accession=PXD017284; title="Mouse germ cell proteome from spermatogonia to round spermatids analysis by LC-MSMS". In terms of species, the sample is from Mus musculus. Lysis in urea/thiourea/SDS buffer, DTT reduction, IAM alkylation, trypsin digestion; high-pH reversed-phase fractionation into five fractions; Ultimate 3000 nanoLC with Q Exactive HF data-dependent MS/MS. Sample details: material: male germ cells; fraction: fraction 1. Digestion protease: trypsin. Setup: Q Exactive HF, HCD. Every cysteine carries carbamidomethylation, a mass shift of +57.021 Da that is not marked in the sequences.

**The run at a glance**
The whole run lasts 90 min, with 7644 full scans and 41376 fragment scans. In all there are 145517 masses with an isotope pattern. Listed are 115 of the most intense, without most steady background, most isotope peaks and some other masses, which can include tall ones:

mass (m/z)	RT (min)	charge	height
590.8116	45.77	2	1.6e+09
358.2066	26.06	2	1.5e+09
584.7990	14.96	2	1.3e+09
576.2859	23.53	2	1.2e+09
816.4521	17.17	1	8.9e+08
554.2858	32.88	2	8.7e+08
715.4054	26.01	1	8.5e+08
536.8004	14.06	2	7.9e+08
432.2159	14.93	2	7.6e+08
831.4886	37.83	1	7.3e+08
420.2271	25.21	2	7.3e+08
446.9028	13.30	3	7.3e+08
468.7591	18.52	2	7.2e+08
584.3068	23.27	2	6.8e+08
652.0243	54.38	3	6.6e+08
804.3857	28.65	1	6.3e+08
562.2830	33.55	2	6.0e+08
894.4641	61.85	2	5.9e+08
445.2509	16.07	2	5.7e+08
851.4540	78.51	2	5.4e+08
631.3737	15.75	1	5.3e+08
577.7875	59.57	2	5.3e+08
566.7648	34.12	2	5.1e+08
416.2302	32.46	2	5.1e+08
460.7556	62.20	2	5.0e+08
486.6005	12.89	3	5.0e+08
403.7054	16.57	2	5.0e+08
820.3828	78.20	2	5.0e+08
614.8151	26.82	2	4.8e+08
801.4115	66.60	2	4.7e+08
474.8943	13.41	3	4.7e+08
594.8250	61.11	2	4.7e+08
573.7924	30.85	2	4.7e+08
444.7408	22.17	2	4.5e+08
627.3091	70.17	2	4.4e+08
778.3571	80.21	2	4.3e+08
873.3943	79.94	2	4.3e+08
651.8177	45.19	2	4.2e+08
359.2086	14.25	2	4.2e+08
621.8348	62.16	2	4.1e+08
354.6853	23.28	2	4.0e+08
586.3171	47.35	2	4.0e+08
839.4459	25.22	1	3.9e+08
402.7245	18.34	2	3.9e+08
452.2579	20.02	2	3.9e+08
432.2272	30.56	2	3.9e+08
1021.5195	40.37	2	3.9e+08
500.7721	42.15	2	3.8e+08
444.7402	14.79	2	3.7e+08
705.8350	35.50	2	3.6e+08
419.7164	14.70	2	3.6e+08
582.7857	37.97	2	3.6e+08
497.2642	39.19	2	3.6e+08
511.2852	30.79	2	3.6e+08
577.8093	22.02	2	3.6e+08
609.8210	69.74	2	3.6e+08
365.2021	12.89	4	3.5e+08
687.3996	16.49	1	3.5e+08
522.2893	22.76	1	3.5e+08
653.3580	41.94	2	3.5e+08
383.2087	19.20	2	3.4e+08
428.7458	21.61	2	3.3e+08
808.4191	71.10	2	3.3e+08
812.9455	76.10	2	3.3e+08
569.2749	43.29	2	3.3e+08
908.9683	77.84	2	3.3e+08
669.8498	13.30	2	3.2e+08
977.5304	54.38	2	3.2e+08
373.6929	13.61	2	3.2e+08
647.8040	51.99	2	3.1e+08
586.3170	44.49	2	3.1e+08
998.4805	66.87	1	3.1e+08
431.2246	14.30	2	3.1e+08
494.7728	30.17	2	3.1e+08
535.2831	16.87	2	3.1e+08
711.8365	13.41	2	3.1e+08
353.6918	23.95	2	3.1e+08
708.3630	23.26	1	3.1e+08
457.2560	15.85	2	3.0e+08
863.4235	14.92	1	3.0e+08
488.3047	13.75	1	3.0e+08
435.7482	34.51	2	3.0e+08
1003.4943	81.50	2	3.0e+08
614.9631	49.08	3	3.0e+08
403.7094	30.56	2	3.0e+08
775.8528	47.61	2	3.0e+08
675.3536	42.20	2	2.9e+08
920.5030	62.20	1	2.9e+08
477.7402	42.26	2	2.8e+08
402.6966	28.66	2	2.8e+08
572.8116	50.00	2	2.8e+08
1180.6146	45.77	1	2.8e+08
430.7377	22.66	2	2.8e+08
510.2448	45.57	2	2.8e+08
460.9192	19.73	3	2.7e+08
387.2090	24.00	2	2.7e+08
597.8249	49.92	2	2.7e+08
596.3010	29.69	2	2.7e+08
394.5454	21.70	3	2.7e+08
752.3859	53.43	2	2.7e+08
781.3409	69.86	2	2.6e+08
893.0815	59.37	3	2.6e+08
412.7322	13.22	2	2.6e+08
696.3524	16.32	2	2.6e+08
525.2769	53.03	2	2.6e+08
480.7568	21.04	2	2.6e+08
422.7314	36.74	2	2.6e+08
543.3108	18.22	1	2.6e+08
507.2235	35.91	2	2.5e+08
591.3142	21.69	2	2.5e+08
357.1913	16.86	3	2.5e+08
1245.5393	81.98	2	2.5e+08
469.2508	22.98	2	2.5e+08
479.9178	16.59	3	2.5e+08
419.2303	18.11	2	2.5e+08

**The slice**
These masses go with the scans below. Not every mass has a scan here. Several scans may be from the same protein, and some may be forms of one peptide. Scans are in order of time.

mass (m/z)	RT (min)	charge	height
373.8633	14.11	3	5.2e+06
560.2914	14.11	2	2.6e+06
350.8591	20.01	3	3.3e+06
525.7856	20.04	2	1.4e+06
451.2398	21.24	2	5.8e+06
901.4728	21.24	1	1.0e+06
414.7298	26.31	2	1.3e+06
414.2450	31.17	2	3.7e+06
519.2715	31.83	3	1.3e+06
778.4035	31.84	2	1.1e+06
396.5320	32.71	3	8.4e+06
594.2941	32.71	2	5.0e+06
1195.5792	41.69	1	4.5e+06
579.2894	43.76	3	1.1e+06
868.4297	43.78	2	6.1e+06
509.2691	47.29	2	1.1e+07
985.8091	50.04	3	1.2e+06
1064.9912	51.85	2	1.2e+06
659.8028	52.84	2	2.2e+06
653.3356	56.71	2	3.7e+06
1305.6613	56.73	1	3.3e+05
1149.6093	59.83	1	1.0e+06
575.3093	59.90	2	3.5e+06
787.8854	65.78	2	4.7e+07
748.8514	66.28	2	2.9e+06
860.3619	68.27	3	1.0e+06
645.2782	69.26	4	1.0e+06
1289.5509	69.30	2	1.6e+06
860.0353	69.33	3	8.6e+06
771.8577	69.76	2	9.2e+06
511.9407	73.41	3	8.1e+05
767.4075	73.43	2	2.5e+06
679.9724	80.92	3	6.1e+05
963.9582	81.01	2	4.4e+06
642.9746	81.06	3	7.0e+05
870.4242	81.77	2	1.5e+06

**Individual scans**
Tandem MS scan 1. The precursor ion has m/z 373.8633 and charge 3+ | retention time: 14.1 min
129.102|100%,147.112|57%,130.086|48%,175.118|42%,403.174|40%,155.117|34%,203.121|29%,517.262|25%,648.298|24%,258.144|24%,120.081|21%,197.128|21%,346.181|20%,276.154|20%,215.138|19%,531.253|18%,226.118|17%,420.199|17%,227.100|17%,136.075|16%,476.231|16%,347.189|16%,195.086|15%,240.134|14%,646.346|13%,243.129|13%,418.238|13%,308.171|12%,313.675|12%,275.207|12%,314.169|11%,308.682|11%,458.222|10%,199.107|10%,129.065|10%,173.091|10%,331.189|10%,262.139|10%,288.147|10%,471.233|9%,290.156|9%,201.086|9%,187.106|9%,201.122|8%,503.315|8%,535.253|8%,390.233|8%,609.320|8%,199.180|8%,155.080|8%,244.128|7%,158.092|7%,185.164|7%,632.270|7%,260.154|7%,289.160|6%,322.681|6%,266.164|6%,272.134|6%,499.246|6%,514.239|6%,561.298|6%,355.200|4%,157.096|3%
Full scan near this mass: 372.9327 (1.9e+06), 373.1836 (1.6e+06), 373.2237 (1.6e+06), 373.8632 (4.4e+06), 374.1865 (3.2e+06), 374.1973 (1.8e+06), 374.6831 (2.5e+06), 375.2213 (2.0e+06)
Annotation:
- 129.102: y1-H2O
- 130.086: y1-NH3
- 147.112: y1
- 258.144: y2-H2O
- 260.154: a2
- 276.154: y2
- 288.147: b2
- 313.675: b5-H2O++
- 314.169: b5-NH3++
- 322.681: b5++
- 347.189: y3
- 403.174: b3
- 458.222: y4-H2O
- 476.231: y4
- 514.239: b4-NH3
Putative IDs: {"RMDKLEAEK": 0.99}
Source protein: Coiled-coil domain-containing protein 6 (Ccdc6, D3YZP9)

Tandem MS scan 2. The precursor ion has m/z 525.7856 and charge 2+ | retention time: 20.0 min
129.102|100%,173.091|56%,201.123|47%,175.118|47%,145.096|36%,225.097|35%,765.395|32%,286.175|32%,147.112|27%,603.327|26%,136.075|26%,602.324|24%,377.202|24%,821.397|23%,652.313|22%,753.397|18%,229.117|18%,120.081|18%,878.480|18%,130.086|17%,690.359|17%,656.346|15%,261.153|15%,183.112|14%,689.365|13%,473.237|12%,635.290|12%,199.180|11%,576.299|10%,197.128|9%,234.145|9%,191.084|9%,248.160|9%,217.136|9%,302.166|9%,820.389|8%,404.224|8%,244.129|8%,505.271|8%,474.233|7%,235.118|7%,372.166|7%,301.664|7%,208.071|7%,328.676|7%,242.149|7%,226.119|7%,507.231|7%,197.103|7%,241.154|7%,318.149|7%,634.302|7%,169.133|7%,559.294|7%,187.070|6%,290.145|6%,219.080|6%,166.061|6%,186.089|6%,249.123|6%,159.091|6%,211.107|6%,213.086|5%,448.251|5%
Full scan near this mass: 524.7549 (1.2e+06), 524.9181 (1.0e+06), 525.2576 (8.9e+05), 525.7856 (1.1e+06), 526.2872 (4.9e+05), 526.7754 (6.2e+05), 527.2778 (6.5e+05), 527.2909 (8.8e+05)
Annotation:
- 145.096: a2
- 173.091: b2
- 175.118: y1
- 286.175: b3
- 290.145: y2
- 318.149: y5-NH3++
- 507.231: y4-NH3
- 634.302: y5-H2O
- 635.290: y5-NH3
- 652.313: y5
- 765.395: y6
- 878.480: y7
Putative IDs: {"TALLQPHDR": 0.99}
Source protein: Serine hydroxymethyltransferase, mitochondrial (Shmt2, Q9CZN7)

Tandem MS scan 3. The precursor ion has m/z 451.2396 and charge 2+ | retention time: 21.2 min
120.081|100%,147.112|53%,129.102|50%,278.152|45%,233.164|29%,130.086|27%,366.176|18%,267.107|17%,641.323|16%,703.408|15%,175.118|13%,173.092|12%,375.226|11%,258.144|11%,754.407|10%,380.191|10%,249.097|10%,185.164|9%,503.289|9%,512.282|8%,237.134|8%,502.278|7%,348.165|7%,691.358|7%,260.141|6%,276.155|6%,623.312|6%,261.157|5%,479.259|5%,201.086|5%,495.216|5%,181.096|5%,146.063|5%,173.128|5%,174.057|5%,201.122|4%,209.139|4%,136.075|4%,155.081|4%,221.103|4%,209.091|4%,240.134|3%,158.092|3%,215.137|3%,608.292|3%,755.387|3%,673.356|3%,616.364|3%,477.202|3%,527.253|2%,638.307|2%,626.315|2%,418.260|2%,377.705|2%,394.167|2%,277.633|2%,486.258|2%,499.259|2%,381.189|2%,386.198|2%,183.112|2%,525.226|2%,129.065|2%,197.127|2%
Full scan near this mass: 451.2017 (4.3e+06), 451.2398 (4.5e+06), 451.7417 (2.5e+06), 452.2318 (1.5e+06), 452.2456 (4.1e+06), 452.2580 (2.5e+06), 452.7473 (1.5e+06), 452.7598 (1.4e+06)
Annotation:
- 120.081: immonium F
- 129.102: y1-H2O
- 130.086: y1-NH3
- 147.112: y1
- 209.139: int HV-CO
- 233.164: a2
- 237.134: int HV
- 249.097: int EH-H2O
- 258.144: y2-H2O
- 261.157: b2
- 267.107: int EH
- 276.155: y2
- 348.165: int EHV-H2O
- 366.176: int EHV
- 375.226: y3
- 377.705: y6++
- 380.191: int LEH
- 479.259: int LEHV
- 495.216: int EHVE
- 512.282: y4
- 527.253: b4
- 623.312: y5-H2O
- 641.323: y5
- 754.407: y6
- 755.387: b6
Putative IDs: {"FLEHVEK": 0.99}
Source protein: DNA excision repair protein ERCC-6-like (Ercc6l, Q8BHK9)

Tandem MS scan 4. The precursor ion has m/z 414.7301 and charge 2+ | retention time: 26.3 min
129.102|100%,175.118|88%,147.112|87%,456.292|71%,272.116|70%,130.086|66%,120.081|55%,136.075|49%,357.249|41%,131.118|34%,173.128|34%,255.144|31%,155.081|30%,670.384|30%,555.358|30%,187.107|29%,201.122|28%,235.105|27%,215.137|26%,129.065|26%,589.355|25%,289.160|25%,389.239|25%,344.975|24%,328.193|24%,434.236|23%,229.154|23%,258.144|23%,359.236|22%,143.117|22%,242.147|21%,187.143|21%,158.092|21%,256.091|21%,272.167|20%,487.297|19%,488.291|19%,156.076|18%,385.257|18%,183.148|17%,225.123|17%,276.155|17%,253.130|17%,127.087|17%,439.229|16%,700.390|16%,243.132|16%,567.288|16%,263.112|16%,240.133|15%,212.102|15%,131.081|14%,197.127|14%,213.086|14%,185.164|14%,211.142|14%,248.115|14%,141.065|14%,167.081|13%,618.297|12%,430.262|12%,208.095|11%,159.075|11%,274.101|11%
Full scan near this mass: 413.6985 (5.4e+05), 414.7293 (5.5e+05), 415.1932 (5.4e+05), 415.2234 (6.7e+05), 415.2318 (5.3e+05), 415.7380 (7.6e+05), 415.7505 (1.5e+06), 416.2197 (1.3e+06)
Annotation:
- 131.081: a2
- 141.065: b2-H2O
- 158.092: y1-NH3
- 159.075: b2
- 175.118: y1
- 255.144: y2-NH3
- 256.091: b3-H2O
- 272.167: y2
- 274.101: b3
- 385.257: y3
- 456.292: y4
- 555.358: y5
- 670.384: y6
Putative IDs: {"ASDVALPR": 0.99}
Source protein: Homeobox protein TGIF2 (Tgif2, Q8C0Y1)

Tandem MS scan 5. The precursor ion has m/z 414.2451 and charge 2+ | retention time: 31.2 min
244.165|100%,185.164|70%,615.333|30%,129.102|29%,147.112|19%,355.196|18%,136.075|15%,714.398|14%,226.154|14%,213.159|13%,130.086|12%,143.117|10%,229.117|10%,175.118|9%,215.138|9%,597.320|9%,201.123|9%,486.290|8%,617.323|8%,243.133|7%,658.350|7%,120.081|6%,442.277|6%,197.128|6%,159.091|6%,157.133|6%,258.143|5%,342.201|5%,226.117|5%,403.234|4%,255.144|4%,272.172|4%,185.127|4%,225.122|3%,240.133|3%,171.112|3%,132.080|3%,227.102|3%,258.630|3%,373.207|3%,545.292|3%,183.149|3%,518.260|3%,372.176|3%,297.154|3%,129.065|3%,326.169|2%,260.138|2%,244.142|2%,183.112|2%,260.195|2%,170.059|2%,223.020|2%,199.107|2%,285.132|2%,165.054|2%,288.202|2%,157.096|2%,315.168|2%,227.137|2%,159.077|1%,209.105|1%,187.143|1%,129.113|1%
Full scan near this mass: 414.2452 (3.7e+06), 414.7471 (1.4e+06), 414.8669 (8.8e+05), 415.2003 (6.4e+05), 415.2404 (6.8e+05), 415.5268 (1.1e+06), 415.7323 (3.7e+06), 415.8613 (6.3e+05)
Annotation:
- 129.102: y1-H2O
- 130.086: y1-NH3
- 147.112: y1
- 185.164: a2
- 199.107: int EP-CO
- 201.123: int VE-CO
- 213.159: b2
- 215.138: int EL-CO
- 225.122: int EL-H2O
- 226.154: y2-H2O
- 227.102: int EP
- 227.137: y2-NH3
- 229.117: int VE
- 243.133: int EL
- 244.165: y2
- 342.201: b3
- 355.196: y3-H2O
- 372.176: int ELE
- 373.207: y3
- 486.290: y4
- 597.320: y5-H2O
- 615.333: y5
- 714.398: y6
Putative IDs: {"LVELEPK": 0.99}
Source protein: Non-structural maintenance of chromosomes element 3 homolog (Nsmce3, Q9CPR8)

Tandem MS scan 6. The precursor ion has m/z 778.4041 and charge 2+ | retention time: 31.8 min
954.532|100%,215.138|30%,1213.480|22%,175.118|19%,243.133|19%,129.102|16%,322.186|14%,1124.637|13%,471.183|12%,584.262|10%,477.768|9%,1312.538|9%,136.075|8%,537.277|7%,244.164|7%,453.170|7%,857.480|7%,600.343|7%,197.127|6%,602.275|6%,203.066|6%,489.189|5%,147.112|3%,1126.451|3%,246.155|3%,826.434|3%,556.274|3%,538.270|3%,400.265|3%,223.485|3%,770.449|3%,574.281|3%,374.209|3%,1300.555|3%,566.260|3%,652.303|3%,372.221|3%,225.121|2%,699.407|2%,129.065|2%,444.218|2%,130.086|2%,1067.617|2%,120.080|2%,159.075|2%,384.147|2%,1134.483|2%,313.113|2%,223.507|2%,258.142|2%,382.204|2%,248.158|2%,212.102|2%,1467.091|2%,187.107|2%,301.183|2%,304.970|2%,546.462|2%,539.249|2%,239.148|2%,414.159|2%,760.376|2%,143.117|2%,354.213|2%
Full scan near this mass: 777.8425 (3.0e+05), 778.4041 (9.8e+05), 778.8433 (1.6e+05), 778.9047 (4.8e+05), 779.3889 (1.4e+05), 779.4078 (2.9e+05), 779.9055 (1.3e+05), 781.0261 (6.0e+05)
Annotation:
- 129.065: int AG
- 129.102: y1-H2O
- 130.086: y1-NH3
- 147.112: y1
- 159.075: int GT
- 203.066: b2
- 244.164: y2
- 258.142: int SAV
- 313.113: b4-H2O
- 400.265: y3
- 414.159: b5-H2O
- 471.183: b6-H2O
- 477.768: y9++
- 489.189: b6
- 574.281: a7
- 584.262: b7-H2O
- 600.343: y5
- 602.275: b7
- 699.407: y6
- 770.449: y7
- 857.480: y8
- 954.532: y9
- 1067.617: y10
- 1124.637: y11
Putative IDs: {"SDAGTGLPSAVAERPK": 0.99}
Source protein: E3 ubiquitin-protein ligase Jade-2 (Jade2, Q6ZQF7)

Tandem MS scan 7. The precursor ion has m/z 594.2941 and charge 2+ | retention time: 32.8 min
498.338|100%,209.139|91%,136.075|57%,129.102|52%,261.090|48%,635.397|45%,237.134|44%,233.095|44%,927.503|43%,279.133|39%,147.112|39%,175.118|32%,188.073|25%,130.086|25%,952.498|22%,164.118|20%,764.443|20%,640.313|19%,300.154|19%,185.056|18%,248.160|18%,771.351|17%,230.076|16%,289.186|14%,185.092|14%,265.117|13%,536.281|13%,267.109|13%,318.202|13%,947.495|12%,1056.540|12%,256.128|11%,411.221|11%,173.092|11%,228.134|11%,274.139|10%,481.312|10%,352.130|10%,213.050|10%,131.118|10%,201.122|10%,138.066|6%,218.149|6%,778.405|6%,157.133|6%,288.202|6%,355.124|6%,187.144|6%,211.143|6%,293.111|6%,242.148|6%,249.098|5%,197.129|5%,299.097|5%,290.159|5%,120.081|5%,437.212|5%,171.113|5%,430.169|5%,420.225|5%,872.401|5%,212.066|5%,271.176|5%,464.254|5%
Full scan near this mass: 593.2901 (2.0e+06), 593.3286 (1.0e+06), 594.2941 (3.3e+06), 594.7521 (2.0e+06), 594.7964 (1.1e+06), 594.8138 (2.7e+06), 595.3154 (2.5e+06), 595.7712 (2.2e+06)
Annotation:
- 136.075: immonium Y
- 175.118: y1
- 233.095: a2
- 261.090: b2
- 271.176: y2-NH3
- 288.202: y2
- 318.202: y5++
- 430.169: int YEH
- 464.254: y7++
- 481.312: y4-NH3
- 498.338: y4
- 635.397: y5
- 764.443: y6
- 927.503: y7
- 1056.540: y8
Putative IDs: {"MEYEHPIIR": 0.99}
Source protein: DNA excision repair protein ERCC-6-like (Ercc6l, Q8BHK9)
Likely interfering peptide: DNSTMGYMAAK, 2+, precursor 594.75. Ions: y1 147.112, y2 218.149, b2 230.076, y3 289.186, y4 420.225, y6 640.313, y7 771.351, y8 872.401

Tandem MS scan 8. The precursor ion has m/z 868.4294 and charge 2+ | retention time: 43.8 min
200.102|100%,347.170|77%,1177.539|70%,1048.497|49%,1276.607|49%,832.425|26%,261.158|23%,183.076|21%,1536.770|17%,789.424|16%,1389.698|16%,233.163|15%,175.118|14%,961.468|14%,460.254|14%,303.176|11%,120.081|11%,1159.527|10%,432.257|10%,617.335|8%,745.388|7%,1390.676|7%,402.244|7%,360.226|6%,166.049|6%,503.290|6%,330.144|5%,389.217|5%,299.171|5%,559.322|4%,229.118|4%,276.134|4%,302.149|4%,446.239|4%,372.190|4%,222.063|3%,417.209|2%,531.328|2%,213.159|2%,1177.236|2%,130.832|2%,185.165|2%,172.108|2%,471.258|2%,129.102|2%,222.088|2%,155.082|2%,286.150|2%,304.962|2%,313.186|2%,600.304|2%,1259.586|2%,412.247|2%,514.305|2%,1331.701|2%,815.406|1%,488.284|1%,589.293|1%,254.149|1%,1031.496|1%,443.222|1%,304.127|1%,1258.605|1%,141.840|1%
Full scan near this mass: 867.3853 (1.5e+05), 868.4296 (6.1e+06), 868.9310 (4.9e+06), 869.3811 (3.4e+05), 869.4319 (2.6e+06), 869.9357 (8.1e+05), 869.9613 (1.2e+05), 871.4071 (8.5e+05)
Annotation:
- 120.081: immonium F
- 172.108: a2
- 175.118: y1
- 183.076: b2-NH3
- 185.165: int LV-CO
- 200.102: b2
- 213.159: int LV
- 229.118: int VE
- 233.163: int FL-CO
- 261.158: int FL
- 276.134: int QF
- 286.150: y2-NH3
- 303.176: y2
- 330.144: b3-NH3
- 347.170: b3
- 360.226: int FLV
- 389.217: int QFL
- 402.244: y3
- 432.257: a4
- 443.222: b4-NH3
- 460.254: b4
- 488.284: int QFLV
- 503.290: y4
- 531.328: a5
- 559.322: b5
- 600.304: y5-NH3
- 617.335: y5
- 745.388: y6
- 832.425: y7
- 961.468: y8
- 1048.497: y9
- 1159.527: y10-H2O
- 1177.539: y10
- 1258.605: y11-H2O
- 1259.586: y11-NH3
- 1276.607: y11
- 1389.698: y12
- 1536.770: y13
Putative IDs: {"AQFLVESESQNTVQR": 0.99}
Source protein: DNA excision repair protein ERCC-6-like (Ercc6l, Q8BHK9)

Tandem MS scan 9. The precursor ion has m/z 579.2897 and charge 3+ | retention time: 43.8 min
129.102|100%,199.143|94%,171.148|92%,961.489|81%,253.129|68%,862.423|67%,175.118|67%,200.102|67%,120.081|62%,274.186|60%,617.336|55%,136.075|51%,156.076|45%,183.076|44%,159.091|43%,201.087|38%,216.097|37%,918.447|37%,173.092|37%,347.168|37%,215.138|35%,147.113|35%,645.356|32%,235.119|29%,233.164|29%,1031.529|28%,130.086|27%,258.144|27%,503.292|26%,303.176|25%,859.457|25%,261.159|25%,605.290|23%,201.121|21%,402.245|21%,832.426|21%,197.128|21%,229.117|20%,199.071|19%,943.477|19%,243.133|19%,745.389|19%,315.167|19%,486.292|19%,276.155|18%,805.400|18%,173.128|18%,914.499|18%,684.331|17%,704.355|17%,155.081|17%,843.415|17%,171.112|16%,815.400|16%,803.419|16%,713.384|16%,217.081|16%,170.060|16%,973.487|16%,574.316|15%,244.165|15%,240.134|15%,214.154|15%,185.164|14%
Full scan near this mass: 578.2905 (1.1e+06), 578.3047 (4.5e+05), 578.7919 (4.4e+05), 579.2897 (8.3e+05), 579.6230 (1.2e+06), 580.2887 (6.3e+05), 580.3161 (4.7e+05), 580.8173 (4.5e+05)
The same neutral mass as scan 8, at another charge and at about the same time. The peaks in common include scan 8's b3, y1, y2, y3, y4, y5, y6 and y7.
Annotation:
- 120.081: immonium F
- 175.118: y1
- 183.076: b2-NH3
- 200.102: b2
- 303.176: y2
- 315.167: int NTV
- 347.168: b3
- 402.245: y3
- 503.292: y4
- 617.336: y5
- 745.389: y6
- 815.400: y7-NH3
- 832.426: y7
Putative IDs: {"AQFLVESESQNTVQR": 0.99}
Source protein: DNA excision repair protein ERCC-6-like (Ercc6l, Q8BHK9)

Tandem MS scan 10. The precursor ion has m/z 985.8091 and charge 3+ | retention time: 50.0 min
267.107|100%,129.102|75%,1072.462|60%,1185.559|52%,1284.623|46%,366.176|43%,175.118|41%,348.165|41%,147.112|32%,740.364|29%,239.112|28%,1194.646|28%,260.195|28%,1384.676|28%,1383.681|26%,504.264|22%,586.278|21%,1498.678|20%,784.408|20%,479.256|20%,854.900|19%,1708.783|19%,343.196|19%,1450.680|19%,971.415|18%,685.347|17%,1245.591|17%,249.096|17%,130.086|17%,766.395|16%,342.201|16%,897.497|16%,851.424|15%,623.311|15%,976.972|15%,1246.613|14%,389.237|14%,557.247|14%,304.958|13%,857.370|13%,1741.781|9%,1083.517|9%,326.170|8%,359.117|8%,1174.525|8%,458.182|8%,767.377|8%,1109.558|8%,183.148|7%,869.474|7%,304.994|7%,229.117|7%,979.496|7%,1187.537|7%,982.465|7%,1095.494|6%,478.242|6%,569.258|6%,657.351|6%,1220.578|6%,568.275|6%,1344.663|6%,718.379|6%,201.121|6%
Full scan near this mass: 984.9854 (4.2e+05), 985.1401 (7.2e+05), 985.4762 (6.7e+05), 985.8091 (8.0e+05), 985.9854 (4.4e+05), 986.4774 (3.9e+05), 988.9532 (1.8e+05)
Annotation:
- 129.102: y1-H2O
- 130.086: y1-NH3
- 147.112: y1
- 239.112: a2
- 249.096: b2-H2O
- 260.195: y2
- 267.107: b2
- 326.170: int PID
- 342.201: int EVL
- 348.165: b3-H2O
- 366.176: b3
- 389.237: y3
- 479.256: b4
- 504.264: y4
- 623.311: b11++
- 718.379: b6-H2O
- 766.395: y6
- 851.424: b7
- 854.900: y14++
- 982.465: y8
- 1083.517: y9
- 1220.578: y10
- 1498.678: y12
- 1708.783: y14
Putative IDs: {"HEVLKEN(deam)GVTHPIDYHTTDYVDEIK selected as M+2": 0.90}
Source protein: Synaptic vesicle membrane protein VAT-1 homolog (Vat1, Q62465)

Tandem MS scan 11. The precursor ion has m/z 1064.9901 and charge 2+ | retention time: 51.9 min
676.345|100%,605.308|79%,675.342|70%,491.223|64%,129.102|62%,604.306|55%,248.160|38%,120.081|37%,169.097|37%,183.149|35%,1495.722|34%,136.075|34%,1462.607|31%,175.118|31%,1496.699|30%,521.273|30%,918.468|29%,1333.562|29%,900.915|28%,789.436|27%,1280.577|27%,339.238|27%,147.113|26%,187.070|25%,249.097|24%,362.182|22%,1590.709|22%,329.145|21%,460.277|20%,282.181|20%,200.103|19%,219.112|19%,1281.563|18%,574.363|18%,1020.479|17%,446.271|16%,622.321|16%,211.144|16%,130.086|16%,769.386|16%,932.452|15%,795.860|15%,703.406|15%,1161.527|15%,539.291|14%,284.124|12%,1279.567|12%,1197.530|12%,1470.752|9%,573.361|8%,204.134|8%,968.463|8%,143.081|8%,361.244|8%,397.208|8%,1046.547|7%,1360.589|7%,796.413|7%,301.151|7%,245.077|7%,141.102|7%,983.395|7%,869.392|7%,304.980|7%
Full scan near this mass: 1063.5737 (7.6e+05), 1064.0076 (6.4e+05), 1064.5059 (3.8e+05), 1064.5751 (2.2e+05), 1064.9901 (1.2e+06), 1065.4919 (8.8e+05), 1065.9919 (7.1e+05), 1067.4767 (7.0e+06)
Annotation:
- 120.081: immonium F
- 129.102: y1-H2O
- 130.086: y1-NH3
- 136.075: immonium Y
- 143.081: b2
- 147.113: y1
- 183.149: int PI-CO
- 187.070: int GE
- 200.103: b3
- 211.144: int PI
- 248.160: y2
- 284.124: int GEP
- 301.151: a4
- 329.145: b4
- 339.238: int PIK
- 361.244: y3
- 397.208: int GEPI
- 521.273: y4
- 539.291: b6
- 604.306: y5-H2O
- 622.321: y5
- 769.386: y6
- 795.860: y13++
- 796.413: b8
- 900.915: y15++
- 932.452: y7
- 968.463: b10
- 1020.479: y18-H2O++
- 1161.527: y9
- 1197.530: b12
- 1333.562: y11
- 1360.589: b13
- 1462.607: y12
- 1590.709: y13
Putative IDs: {"AAGEPIKEGDNDYFTCITK": 0.99}
Source protein: DnaJ homolog subfamily C member 2 (Dnajc2, P54103)

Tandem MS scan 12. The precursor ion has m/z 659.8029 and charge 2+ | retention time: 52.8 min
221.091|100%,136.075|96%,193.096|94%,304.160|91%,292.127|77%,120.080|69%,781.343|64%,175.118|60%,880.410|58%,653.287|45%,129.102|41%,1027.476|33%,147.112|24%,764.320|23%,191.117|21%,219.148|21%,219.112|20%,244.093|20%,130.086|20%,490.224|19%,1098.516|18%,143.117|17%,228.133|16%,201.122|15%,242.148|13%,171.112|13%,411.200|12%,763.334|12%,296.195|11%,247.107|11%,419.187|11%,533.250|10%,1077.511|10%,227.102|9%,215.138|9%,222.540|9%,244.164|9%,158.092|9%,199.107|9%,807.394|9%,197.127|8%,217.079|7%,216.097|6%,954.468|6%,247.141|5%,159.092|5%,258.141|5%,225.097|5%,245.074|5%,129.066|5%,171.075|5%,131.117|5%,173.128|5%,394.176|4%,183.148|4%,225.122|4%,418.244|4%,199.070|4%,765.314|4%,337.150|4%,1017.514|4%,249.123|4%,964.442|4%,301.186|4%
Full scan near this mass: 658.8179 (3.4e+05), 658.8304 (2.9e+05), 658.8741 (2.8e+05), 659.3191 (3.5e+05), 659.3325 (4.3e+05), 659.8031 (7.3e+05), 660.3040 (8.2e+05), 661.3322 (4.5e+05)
Annotation:
- 120.080: immonium F
- 136.075: immonium Y
- 158.092: y1-NH3
- 175.118: y1
- 191.117: int AF-CO
- 193.096: a2
- 217.079: int N(deam)E-CO
- 219.112: int AF
- 219.148: int FV-CO
- 221.091: b2
- 228.133: int VQ
- 245.074: int N(deam)E
- 247.141: int FV
- 292.127: b3
- 304.160: y2
- 419.187: y3
- 490.224: y4
- 653.287: y5
- 763.334: y6-H2O
- 764.320: y6-NH3
- 781.343: y6
- 880.410: y7
- 1027.476: y8
- 1098.516: y9
Putative IDs: {"GYAFVQYAN(deam)ER": 0.99}
Source protein: RNA-binding protein Raly (Raly, Q64012)

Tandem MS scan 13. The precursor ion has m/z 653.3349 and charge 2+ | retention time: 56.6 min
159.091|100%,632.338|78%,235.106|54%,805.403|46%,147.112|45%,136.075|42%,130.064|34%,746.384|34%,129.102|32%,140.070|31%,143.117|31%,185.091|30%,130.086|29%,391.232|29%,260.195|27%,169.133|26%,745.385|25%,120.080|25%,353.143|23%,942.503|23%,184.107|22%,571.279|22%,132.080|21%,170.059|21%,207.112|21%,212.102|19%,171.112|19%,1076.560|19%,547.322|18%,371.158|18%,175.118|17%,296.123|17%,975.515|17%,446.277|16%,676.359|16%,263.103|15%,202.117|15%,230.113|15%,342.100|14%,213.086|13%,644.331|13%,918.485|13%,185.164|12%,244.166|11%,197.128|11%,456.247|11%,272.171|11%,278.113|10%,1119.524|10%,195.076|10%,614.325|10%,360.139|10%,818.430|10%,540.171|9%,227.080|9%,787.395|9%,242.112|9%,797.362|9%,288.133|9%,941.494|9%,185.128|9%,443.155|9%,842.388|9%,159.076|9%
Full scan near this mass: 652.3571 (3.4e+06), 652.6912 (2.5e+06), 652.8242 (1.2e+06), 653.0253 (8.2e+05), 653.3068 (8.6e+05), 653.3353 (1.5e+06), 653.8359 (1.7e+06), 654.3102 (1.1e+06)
Annotation:
- 129.102: y1-H2O
- 130.086: y1-NH3
- 147.112: y1
- 159.091: immonium W
- 202.117: a2
- 212.102: b2-H2O
- 213.086: b2-NH3
- 230.113: b2
- 260.195: y2
- 360.139: int EET
- 371.158: b4-NH3
- 446.277: y3
- 547.322: y4
- 644.331: p-H2O++
- 676.359: y5
- 787.395: y6-H2O
- 805.403: y6
- 842.388: b8-H2O
- 918.485: y7
- 975.515: y8
- 1076.560: y9
Putative IDs: {"QTTGIEETWLK": 0.99}
Source protein: DNA excision repair protein ERCC-6-like (Ercc6l, Q8BHK9)

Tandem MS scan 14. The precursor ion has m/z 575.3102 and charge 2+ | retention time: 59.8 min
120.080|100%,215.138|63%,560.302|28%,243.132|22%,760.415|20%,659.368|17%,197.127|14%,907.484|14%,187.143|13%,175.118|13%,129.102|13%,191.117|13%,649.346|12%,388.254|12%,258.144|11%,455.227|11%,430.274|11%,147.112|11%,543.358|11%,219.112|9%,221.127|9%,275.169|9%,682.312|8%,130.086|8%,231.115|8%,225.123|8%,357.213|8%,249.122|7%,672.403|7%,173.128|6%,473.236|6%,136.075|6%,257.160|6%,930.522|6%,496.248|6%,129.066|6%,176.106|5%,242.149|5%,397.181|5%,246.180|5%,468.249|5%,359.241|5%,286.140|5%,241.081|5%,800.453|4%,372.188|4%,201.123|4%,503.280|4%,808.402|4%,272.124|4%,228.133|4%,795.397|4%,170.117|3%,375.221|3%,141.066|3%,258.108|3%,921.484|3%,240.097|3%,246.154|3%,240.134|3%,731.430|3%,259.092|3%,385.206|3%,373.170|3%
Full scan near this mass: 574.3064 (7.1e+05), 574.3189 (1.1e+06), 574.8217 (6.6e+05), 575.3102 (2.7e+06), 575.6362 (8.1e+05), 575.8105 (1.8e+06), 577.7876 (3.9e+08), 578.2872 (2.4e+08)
Annotation:
- 120.080: immonium F
- 129.102: y1-H2O
- 130.086: y1-NH3
- 147.112: y1
- 173.128: int TV-CO
- 201.123: int TV
- 215.138: a2
- 221.127: int FT-CO
- 225.123: b2-H2O
- 242.149: int LQ
- 243.132: b2
- 249.122: int FT
- 257.160: y2-H2O
- 258.144: y2-NH3
- 272.124: int VGD
- 275.169: y2
- 286.140: int GDL
- 372.188: b3-H2O
- 373.170: int TVGD
- 385.206: int VGDL
- 388.254: y3
- 473.236: b4-H2O
- 503.280: y4
- 560.302: y5
- 659.368: y6
- 760.415: y7
- 907.484: y8
Putative IDs: {"ELFTVGDLQK": 0.99}
Source protein: DNA excision repair protein ERCC-6-like (Ercc6l, Q8BHK9)

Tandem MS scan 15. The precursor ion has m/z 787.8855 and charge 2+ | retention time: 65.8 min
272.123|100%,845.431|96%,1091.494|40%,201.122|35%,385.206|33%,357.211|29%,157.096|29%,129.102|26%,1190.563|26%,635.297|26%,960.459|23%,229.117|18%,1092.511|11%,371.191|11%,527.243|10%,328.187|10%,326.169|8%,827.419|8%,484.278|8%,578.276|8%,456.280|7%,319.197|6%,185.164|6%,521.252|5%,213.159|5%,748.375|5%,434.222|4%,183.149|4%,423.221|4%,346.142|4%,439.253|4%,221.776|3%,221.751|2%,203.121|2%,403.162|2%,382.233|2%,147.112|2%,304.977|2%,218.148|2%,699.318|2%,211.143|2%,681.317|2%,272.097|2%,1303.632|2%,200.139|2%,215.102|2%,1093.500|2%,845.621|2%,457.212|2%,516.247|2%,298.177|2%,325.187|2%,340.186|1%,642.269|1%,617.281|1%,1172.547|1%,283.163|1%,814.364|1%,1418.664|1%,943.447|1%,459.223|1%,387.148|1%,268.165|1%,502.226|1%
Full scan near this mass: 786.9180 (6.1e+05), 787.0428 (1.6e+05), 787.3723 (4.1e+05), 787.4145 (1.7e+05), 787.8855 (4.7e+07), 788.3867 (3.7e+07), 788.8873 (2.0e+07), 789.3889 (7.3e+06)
Annotation:
- 129.102: a2
- 147.112: y1
- 157.096: b2
- 183.149: int PL-CO
- 185.164: int IV-CO
- 200.139: y2-H2O
- 201.122: y2-NH3
- 211.143: int PL
- 213.159: int IV
- 215.102: int VD
- 218.148: y2
- 229.117: int DI
- 268.165: int PLG
- 272.123: b3
- 319.197: y3
- 325.187: int PLGG
- 326.169: int DPL
- 328.187: int VDI
- 346.142: int VMD
- 357.211: a4
- 385.206: b4
- 423.221: y9++
- 434.222: y4
- 456.280: a5
- 457.212: int MDPL
- 459.223: int DIVM
- 484.278: b5
- 521.252: y5
- 527.243: int PLGGSD
- 578.276: y6
- 617.281: y7-H2O
- 635.297: y7
- 748.375: y8
- 827.419: y9-H2O
- 845.431: y9
- 960.459: y10
- 1091.494: y11
- 1172.547: y12-H2O
- 1190.563: y12
- 1303.632: y13
- 1418.664: y14
Putative IDs: {"GVDIVMDPLGGSDTAK": 0.99}
Source protein: Synaptic vesicle membrane protein VAT-1 homolog (Vat1, Q62465)

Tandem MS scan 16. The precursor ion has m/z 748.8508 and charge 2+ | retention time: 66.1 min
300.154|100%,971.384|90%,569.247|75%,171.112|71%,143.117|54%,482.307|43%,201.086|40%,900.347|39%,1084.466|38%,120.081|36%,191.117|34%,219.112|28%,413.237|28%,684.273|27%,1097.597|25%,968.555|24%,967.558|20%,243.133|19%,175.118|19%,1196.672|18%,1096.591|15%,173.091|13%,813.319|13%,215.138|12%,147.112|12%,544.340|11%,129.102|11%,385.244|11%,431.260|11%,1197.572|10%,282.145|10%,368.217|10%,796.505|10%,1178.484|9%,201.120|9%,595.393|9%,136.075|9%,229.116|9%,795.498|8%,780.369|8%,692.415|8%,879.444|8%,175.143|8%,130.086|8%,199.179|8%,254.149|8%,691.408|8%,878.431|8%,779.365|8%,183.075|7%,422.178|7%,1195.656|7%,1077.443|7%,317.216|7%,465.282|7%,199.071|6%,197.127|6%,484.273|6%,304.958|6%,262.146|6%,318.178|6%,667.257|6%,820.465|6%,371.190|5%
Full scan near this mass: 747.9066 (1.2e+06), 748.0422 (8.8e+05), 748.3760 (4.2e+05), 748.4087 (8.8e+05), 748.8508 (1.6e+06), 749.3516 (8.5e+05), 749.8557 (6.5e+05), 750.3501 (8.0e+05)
Annotation:
- 120.081: immonium F
- 143.117: a2
- 171.112: b2
- 175.118: y1
- 215.138: int LE-CO
- 243.133: int LE
- 282.145: b3-H2O
- 300.154: b3
- 385.244: a4
- 413.237: b4
- 422.178: y3
- 569.247: y4
- 684.273: y5
- 813.319: y6
- 900.347: y7
- 971.384: y8
- 1084.466: y9
Putative IDs: {"GLELIASEN(deam)FCSR": 0.99}
Source protein: Serine hydroxymethyltransferase, mitochondrial (Shmt2, Q9CZN7)

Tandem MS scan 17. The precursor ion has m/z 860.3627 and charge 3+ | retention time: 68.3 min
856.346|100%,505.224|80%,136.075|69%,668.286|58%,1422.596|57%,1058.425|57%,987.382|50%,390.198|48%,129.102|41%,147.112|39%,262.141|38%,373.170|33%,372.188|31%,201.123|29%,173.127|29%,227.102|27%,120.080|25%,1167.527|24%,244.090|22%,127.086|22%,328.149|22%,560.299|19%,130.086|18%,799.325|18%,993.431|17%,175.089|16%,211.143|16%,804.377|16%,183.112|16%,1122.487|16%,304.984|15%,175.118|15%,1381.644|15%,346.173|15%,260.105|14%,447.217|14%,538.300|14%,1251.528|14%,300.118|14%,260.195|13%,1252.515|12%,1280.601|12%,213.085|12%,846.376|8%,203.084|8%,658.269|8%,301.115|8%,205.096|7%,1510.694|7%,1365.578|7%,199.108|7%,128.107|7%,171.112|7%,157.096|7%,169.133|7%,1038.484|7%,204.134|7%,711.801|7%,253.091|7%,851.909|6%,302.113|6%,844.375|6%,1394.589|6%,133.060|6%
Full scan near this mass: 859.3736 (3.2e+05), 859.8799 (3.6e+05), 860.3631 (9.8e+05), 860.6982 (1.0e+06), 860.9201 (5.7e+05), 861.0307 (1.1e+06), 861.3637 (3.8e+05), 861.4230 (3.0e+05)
Annotation:
- 120.080: immonium F
- 129.102: y1-H2O
- 130.086: y1-NH3
- 136.075: immonium Y
- 147.112: y1
- 157.096: int GV
- 171.112: int VA
- 173.127: a2
- 175.089: int AM-CO
- 183.112: b2-H2O
- 201.123: b2
- 203.084: int AM
- 244.090: int N(deam)Q
- 253.091: int HD
- 260.105: int AMG
- 262.141: y2
- 301.115: int EGGG
- 346.173: b3-H2O
- 372.188: y3-H2O
- 373.170: y3-NH3
- 390.198: y3
- 505.224: y4
- 668.286: y5
- 711.801: b13++
- 799.325: y6
- 846.376: b7
- 856.346: y7
- 987.382: y8
- 1058.425: y9
- 1122.487: b9
- 1251.528: b10
- 1365.578: b12
- 1422.596: b13
Putative IDs: {"VTYMVHDFEEGGGVAMGMYN(deam)QDK": 0.99}
Source protein: Isocitrate dehydrogenase [NADP] cytoplasmic (Idh1, O88844)

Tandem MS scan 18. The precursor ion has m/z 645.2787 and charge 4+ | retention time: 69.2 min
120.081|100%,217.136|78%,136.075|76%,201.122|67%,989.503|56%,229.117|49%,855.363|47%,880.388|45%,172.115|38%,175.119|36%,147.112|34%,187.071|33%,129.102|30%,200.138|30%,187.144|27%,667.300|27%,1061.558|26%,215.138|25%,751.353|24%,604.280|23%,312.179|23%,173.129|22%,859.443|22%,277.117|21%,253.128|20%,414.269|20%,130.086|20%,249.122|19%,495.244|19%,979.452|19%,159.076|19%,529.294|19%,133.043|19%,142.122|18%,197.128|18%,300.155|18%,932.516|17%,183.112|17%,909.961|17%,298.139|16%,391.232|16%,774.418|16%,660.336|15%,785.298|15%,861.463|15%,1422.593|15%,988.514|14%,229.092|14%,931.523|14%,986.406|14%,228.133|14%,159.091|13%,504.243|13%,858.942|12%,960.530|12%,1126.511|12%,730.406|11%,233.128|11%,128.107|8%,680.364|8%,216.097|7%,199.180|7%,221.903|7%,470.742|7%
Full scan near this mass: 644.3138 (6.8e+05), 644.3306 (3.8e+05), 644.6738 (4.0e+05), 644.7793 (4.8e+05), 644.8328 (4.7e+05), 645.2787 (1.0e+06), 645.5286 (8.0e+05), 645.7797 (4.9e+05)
Relative to scan 17, the neutral mass is about 0.98 Da lighter. Shared peaks include scan 17's b2, b13 and y1. Shifted by that mass: scan 17's y4 to 504.243, y5 to 667.300, y7 to 855.363, y8 to 986.406.
Annotation:
- 120.081: immonium F
- 129.102: y1-H2O
- 130.086: y1-NH3
- 136.075: immonium Y
- 147.112: y1
- 173.129: a2
- 183.112: b2-H2O
- 201.122: b2
- 228.133: int GVA
- 504.243: y4
- 667.300: y5
- 855.363: y7
- 986.406: y8
- 1422.593: b13
Putative IDs: {"VTYMVHDFEEGGGVAMGMYNQDK": 0.90}
Source protein: Isocitrate dehydrogenase [NADP] cytoplasmic (Idh1, O88844)

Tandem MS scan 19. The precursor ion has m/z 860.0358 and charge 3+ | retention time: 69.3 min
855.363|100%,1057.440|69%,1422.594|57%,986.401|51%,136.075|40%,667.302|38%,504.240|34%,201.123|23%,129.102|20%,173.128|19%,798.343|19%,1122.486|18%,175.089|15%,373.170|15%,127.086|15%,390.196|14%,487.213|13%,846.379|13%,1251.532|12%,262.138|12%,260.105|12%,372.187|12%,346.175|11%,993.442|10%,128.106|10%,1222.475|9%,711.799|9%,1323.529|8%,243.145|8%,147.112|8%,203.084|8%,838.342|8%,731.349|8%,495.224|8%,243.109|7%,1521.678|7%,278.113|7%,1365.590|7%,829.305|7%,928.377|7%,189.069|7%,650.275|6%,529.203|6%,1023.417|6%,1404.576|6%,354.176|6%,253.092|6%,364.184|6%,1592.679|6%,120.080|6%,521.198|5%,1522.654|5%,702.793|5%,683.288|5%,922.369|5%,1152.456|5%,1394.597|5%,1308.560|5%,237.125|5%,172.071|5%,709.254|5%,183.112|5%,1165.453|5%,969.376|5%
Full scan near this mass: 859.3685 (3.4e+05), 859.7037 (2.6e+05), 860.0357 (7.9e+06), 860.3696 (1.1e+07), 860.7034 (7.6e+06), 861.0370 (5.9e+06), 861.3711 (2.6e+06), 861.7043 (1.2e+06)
The same neutral mass as scan 18, in a different charge state and at about the same time. The peaks in common include scan 18's b2, b13, y1, y4, y5, y7 and y8.
Annotation:
- 120.080: immonium F
- 129.102: y1-H2O
- 136.075: immonium Y
- 147.112: y1
- 172.071: int GGG
- 173.128: a2
- 175.089: int AM-CO
- 183.112: b2-H2O
- 189.069: int MG
- 201.123: b2
- 203.084: int AM
- 243.109: int NQ
- 253.092: int HD
- 260.105: int AMG
- 262.138: y2
- 278.113: int YN
- 346.175: b3-H2O
- 364.184: b3
- 372.187: y3-H2O
- 373.170: y3-NH3
- 390.196: y3
- 487.213: y4-NH3
- 495.224: b4
- 504.240: y4
- 521.198: int YNQD
- 529.203: int HDFE
- 650.275: y5-NH3
- 667.302: y5
- 683.288: b12++
- 702.793: b13-H2O++
- 711.799: b13++
- 731.349: b6
- 798.343: y6
- 838.342: y7-NH3
- 846.379: b7
- 855.363: y7
- 969.376: y8-NH3
- 986.401: y8
- 993.442: b8
- 1057.440: y9
- 1122.486: b9
- 1251.532: b10
- 1308.560: b11
- 1394.597: a13
- 1404.576: b13-H2O
- 1422.594: b13
Putative IDs: {"VTYMVHDFEEGGGVAMGMYNQDK": 0.99}
Source protein: Isocitrate dehydrogenase [NADP] cytoplasmic (Idh1, O88844)

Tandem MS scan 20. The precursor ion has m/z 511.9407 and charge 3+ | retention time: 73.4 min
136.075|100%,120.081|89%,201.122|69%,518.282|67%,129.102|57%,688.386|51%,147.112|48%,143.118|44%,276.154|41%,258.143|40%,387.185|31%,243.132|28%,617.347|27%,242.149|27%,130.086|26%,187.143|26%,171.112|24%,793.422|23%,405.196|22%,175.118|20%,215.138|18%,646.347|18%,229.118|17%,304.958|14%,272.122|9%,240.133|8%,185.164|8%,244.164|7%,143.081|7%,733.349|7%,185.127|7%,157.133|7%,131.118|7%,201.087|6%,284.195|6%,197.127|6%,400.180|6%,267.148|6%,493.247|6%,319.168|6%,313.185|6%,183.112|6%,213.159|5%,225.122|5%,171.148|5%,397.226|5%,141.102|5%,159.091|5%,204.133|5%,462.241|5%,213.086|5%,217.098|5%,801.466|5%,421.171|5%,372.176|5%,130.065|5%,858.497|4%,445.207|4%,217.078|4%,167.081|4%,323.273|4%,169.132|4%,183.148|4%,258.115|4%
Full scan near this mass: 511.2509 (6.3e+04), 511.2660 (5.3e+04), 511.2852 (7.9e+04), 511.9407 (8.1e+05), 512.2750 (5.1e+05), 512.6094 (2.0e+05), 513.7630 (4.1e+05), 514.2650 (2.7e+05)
Annotation:
- 129.102: y1-H2O
- 130.086: y1-NH3
- 136.075: immonium Y
- 143.081: int AA
- 143.118: int GL-CO
- 147.112: y1
- 157.133: int LA-CO
- 171.112: int GL
- 185.127: int LA
- 185.164: int VL-CO
- 201.087: int AE
- 213.159: int VL
- 215.138: int LE-CO
- 225.122: b2-NH3
- 242.149: b2
- 243.132: int LE
- 258.143: y2-H2O
- 272.122: int AAE
- 276.154: y2
- 284.195: int LAV
- 313.185: b3
- 372.176: int LEE
- 387.185: y3-H2O
- 400.180: int QAAE
- 405.196: y3
- 421.171: int AEYG
- 518.282: y4
- 617.347: y5
- 688.386: y6
- 733.349: b7
- 801.466: y7
- 858.497: y8
Putative IDs: {"IQAAEYGLAVLEEK": 0.99}
Source protein: Protein bicaudal D homolog 2 (Bicd2, Q921C5)

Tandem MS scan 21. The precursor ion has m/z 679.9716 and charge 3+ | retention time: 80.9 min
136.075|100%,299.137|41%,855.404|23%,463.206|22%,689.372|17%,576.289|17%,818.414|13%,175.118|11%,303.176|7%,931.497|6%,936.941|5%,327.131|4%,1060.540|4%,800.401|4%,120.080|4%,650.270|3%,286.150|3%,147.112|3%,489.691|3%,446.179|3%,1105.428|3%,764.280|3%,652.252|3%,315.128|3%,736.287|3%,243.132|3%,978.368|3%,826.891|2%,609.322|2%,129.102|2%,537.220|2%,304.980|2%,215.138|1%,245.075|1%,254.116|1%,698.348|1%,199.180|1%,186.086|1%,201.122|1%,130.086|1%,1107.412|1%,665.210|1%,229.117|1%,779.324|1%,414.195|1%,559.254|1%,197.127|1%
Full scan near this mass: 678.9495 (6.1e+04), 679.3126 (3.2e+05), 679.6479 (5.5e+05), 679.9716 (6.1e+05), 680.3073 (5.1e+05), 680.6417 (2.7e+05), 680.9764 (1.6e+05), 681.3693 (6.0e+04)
Annotation:
- 136.075: immonium Y
- 175.118: y1
- 186.086: int GGA
- 215.138: int EI-CO
- 243.132: int EI
- 245.075: int DE
- 286.150: y2-NH3
- 299.137: a2
- 303.176: y2
- 327.131: b2
- 446.179: y3-NH3
- 463.206: y3
- 576.289: y4
- 665.210: b6
- 689.372: y5
- 736.287: a7
- 764.280: b7
- 800.401: y6-H2O
- 818.414: y6
- 931.497: y7
- 978.368: b9
- 1060.540: y8
- 1107.412: b10
Putative IDs: {"YYGGAEVVDEIELLCQR and an aluminium ion in place of three protons (+23.958 Da), position not fixed by the fragments": 0.90}
Source protein: Serine hydroxymethyltransferase, mitochondrial (Shmt2, Q9CZN7)

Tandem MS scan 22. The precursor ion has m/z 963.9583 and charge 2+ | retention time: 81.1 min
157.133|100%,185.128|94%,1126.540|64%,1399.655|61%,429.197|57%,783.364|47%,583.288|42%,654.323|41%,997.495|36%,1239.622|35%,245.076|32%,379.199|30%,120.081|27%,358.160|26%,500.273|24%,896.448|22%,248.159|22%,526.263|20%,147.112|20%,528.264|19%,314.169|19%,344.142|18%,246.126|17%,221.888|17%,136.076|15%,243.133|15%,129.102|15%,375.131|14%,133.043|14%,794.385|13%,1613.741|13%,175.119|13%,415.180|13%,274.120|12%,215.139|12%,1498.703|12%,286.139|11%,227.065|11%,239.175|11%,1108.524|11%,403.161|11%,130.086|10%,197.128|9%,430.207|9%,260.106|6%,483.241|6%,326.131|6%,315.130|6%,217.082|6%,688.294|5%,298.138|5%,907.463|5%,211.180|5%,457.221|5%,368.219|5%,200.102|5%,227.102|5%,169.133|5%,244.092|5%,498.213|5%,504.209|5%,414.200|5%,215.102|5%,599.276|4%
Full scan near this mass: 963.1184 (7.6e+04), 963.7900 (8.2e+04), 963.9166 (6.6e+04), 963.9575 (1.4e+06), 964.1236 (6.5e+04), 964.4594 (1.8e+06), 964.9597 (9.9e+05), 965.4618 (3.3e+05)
Annotation:
- 120.081: immonium F
- 129.102: y1-H2O
- 130.086: y1-NH3
- 133.043: immonium C(cam)
- 147.112: y1
- 157.133: a2
- 185.128: b2
- 197.128: int TI-H2O
- 215.102: int DV
- 215.139: int TI
- 217.082: int ED-CO
- 227.065: int ED-H2O
- 243.133: int LE
- 245.076: int ED
- 246.126: int CI-CO
- 248.159: y2
- 260.106: int VC
- 274.120: int CI
- 314.169: b3
- 326.131: int EDV-H2O
- 344.142: int EDV
- 358.160: int LED
- 375.131: int DVC
- 379.199: y3
- 403.161: int CIE
- 429.197: b4
- 504.209: int CIET
- 526.263: y4
- 528.264: b5
- 583.288: y5
- 654.323: y6
- 688.294: b6
- 783.364: y7
- 896.448: y8
- 997.495: y9
- 1108.524: y10-H2O
- 1126.540: y10
- 1239.622: y11
- 1399.655: y12
- 1613.741: y14
Putative IDs: {"ALEDVCIETIEAGFMTK": 0.99}
Source protein: Isocitrate dehydrogenase [NADP] cytoplasmic (Idh1, O88844)

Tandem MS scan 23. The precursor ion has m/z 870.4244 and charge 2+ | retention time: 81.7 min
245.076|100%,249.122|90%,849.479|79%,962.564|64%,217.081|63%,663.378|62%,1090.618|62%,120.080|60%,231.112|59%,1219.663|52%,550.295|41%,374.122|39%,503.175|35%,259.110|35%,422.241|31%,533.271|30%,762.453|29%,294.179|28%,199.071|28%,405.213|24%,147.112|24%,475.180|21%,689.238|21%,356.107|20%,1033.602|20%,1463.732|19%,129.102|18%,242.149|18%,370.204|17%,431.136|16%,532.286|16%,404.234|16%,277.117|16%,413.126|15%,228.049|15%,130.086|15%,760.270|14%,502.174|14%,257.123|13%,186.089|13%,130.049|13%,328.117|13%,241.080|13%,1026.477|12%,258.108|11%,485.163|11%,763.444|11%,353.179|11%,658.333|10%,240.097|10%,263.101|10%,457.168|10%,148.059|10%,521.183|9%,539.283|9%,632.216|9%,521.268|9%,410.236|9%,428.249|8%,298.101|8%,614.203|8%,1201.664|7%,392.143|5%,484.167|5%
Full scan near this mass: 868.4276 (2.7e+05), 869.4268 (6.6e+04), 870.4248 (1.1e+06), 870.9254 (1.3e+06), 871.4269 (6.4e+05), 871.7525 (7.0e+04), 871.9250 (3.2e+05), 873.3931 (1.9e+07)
Annotation:
- 120.080: immonium F
- 129.102: y1-H2O
- 130.086: y1-NH3
- 147.112: y1
- 217.081: int N(deam)E-CO
- 240.097: int EGA-H2O
- 242.149: int LQ
- 245.076: int N(deam)E
- 249.122: a2
- 257.123: int QQ
- 258.108: int EGA
- 259.110: b2-H2O
- 263.101: int FN(deam)
- 277.117: b2
- 294.179: y2
- 370.204: int LQQ
- 392.143: b3
- 405.213: y3-NH3
- 422.241: y3
- 428.249: int SVLQ
- 431.136: int N(deam)EEG
- 503.175: b4-H2O
- 521.183: b4
- 532.286: y4-H2O
- 533.271: y4-NH3
- 550.295: y4
- 632.216: b5-H2O
- 663.378: y5
- 689.238: b6-H2O
- 760.270: b7-H2O
- 762.453: y6
- 849.479: y7
- 962.564: y8
- 1033.602: y9
- 1090.618: y10
- 1201.664: y11-H2O
- 1219.663: y11
- 1463.732: y13
Putative IDs: {"EFN(deam)EEGALSVLQQFK": 0.99}
Source protein: Heterogeneous nuclear ribonucleoprotein Q (Hnrnpr, Q8VHM5)

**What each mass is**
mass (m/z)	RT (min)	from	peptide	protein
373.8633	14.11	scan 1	RMDKLEAEK	Ccdc6
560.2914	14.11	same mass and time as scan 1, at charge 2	RMDKLEAEK	Ccdc6
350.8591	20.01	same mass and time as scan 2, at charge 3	TALLQPHDR	Shmt2
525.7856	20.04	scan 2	TALLQPHDR	Shmt2
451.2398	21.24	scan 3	FLEHVEK	Ercc6l
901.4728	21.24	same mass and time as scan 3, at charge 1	FLEHVEK	Ercc6l
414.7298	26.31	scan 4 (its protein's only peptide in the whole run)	ASDVALPR	Tgif2 (rests on one peptide)
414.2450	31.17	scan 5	LVELEPK	Nsmce3
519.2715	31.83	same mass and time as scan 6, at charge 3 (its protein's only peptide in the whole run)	SDAGTGLPSAVAERPK	Jade2 (rests on one peptide)
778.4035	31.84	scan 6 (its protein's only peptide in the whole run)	SDAGTGLPSAVAERPK	Jade2 (rests on one peptide)
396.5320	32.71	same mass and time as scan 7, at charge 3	MEYEHPIIR	Ercc6l
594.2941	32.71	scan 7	MEYEHPIIR	Ercc6l
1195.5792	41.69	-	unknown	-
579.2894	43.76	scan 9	AQFLVESESQNTVQR	Ercc6l
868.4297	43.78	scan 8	AQFLVESESQNTVQR	Ercc6l
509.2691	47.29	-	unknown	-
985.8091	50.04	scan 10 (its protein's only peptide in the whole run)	HEVLKEN(deam)GVTHPIDYHTTDYVDEIK selected as M+2	Vat1 (rests on one peptide)
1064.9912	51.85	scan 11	AAGEPIKEGDNDYFTCITK	Dnajc2
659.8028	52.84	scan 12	GYAFVQYAN(deam)ER	Raly
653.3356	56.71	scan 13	QTTGIEETWLK	Ercc6l
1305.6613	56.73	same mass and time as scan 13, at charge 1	QTTGIEETWLK	Ercc6l
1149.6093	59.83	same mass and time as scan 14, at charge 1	ELFTVGDLQK	Ercc6l
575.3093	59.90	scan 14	ELFTVGDLQK	Ercc6l
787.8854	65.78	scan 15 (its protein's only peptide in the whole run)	GVDIVMDPLGGSDTAK	Vat1 (rests on one peptide)
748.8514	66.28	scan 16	GLELIASEN(deam)FCSR	Shmt2
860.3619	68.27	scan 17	VTYMVHDFEEGGGVAMGMYN(deam)QDK	Idh1
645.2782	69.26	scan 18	VTYMVHDFEEGGGVAMGMYNQDK	Idh1
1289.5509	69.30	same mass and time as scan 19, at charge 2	VTYMVHDFEEGGGVAMGMYNQDK	Idh1
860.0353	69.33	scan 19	VTYMVHDFEEGGGVAMGMYNQDK	Idh1
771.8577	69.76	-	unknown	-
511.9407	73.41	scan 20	IQAAEYGLAVLEEK	Bicd2
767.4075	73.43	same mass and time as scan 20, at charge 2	IQAAEYGLAVLEEK	Bicd2
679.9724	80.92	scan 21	YYGGAEVVDEIELLCQR + an aluminium ion in place of three protons (+23.958 Da) (site open)	Shmt2
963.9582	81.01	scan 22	ALEDVCIETIEAGFMTK	Idh1
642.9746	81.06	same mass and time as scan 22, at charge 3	ALEDVCIETIEAGFMTK	Idh1
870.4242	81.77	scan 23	EFN(deam)EEGALSVLQQFK	Hnrnpr

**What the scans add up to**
- Scans 2, 16 and 21: 3 peptides of Serine hydroxymethyltransferase, mitochondrial (Shmt2, Q9CZN7). These scans cover residues 70-82, 105-121 and 152-160 of its 504 residues.
- Scans 3, 7, 8, 9, 13 and 14: 5 peptides of DNA excision repair protein ERCC-6-like (Ercc6l, Q8BHK9). These scans cover residues 289-297, 629-638, 707-732 and 968-974 of its 1240 residues.
- Scans 10 and 15: 2 peptides of Synaptic vesicle membrane protein VAT-1 homolog (Vat1, Q62465). These scans cover residues 239-263 and 269-284 of its 406 residues.
- Scans 17, 18, 19 and 22: 2 peptides of Isocitrate dehydrogenase [NADP] cytoplasmic (Idh1, O88844). These scans cover residues 165-187 and 358-374 of its 414 residues.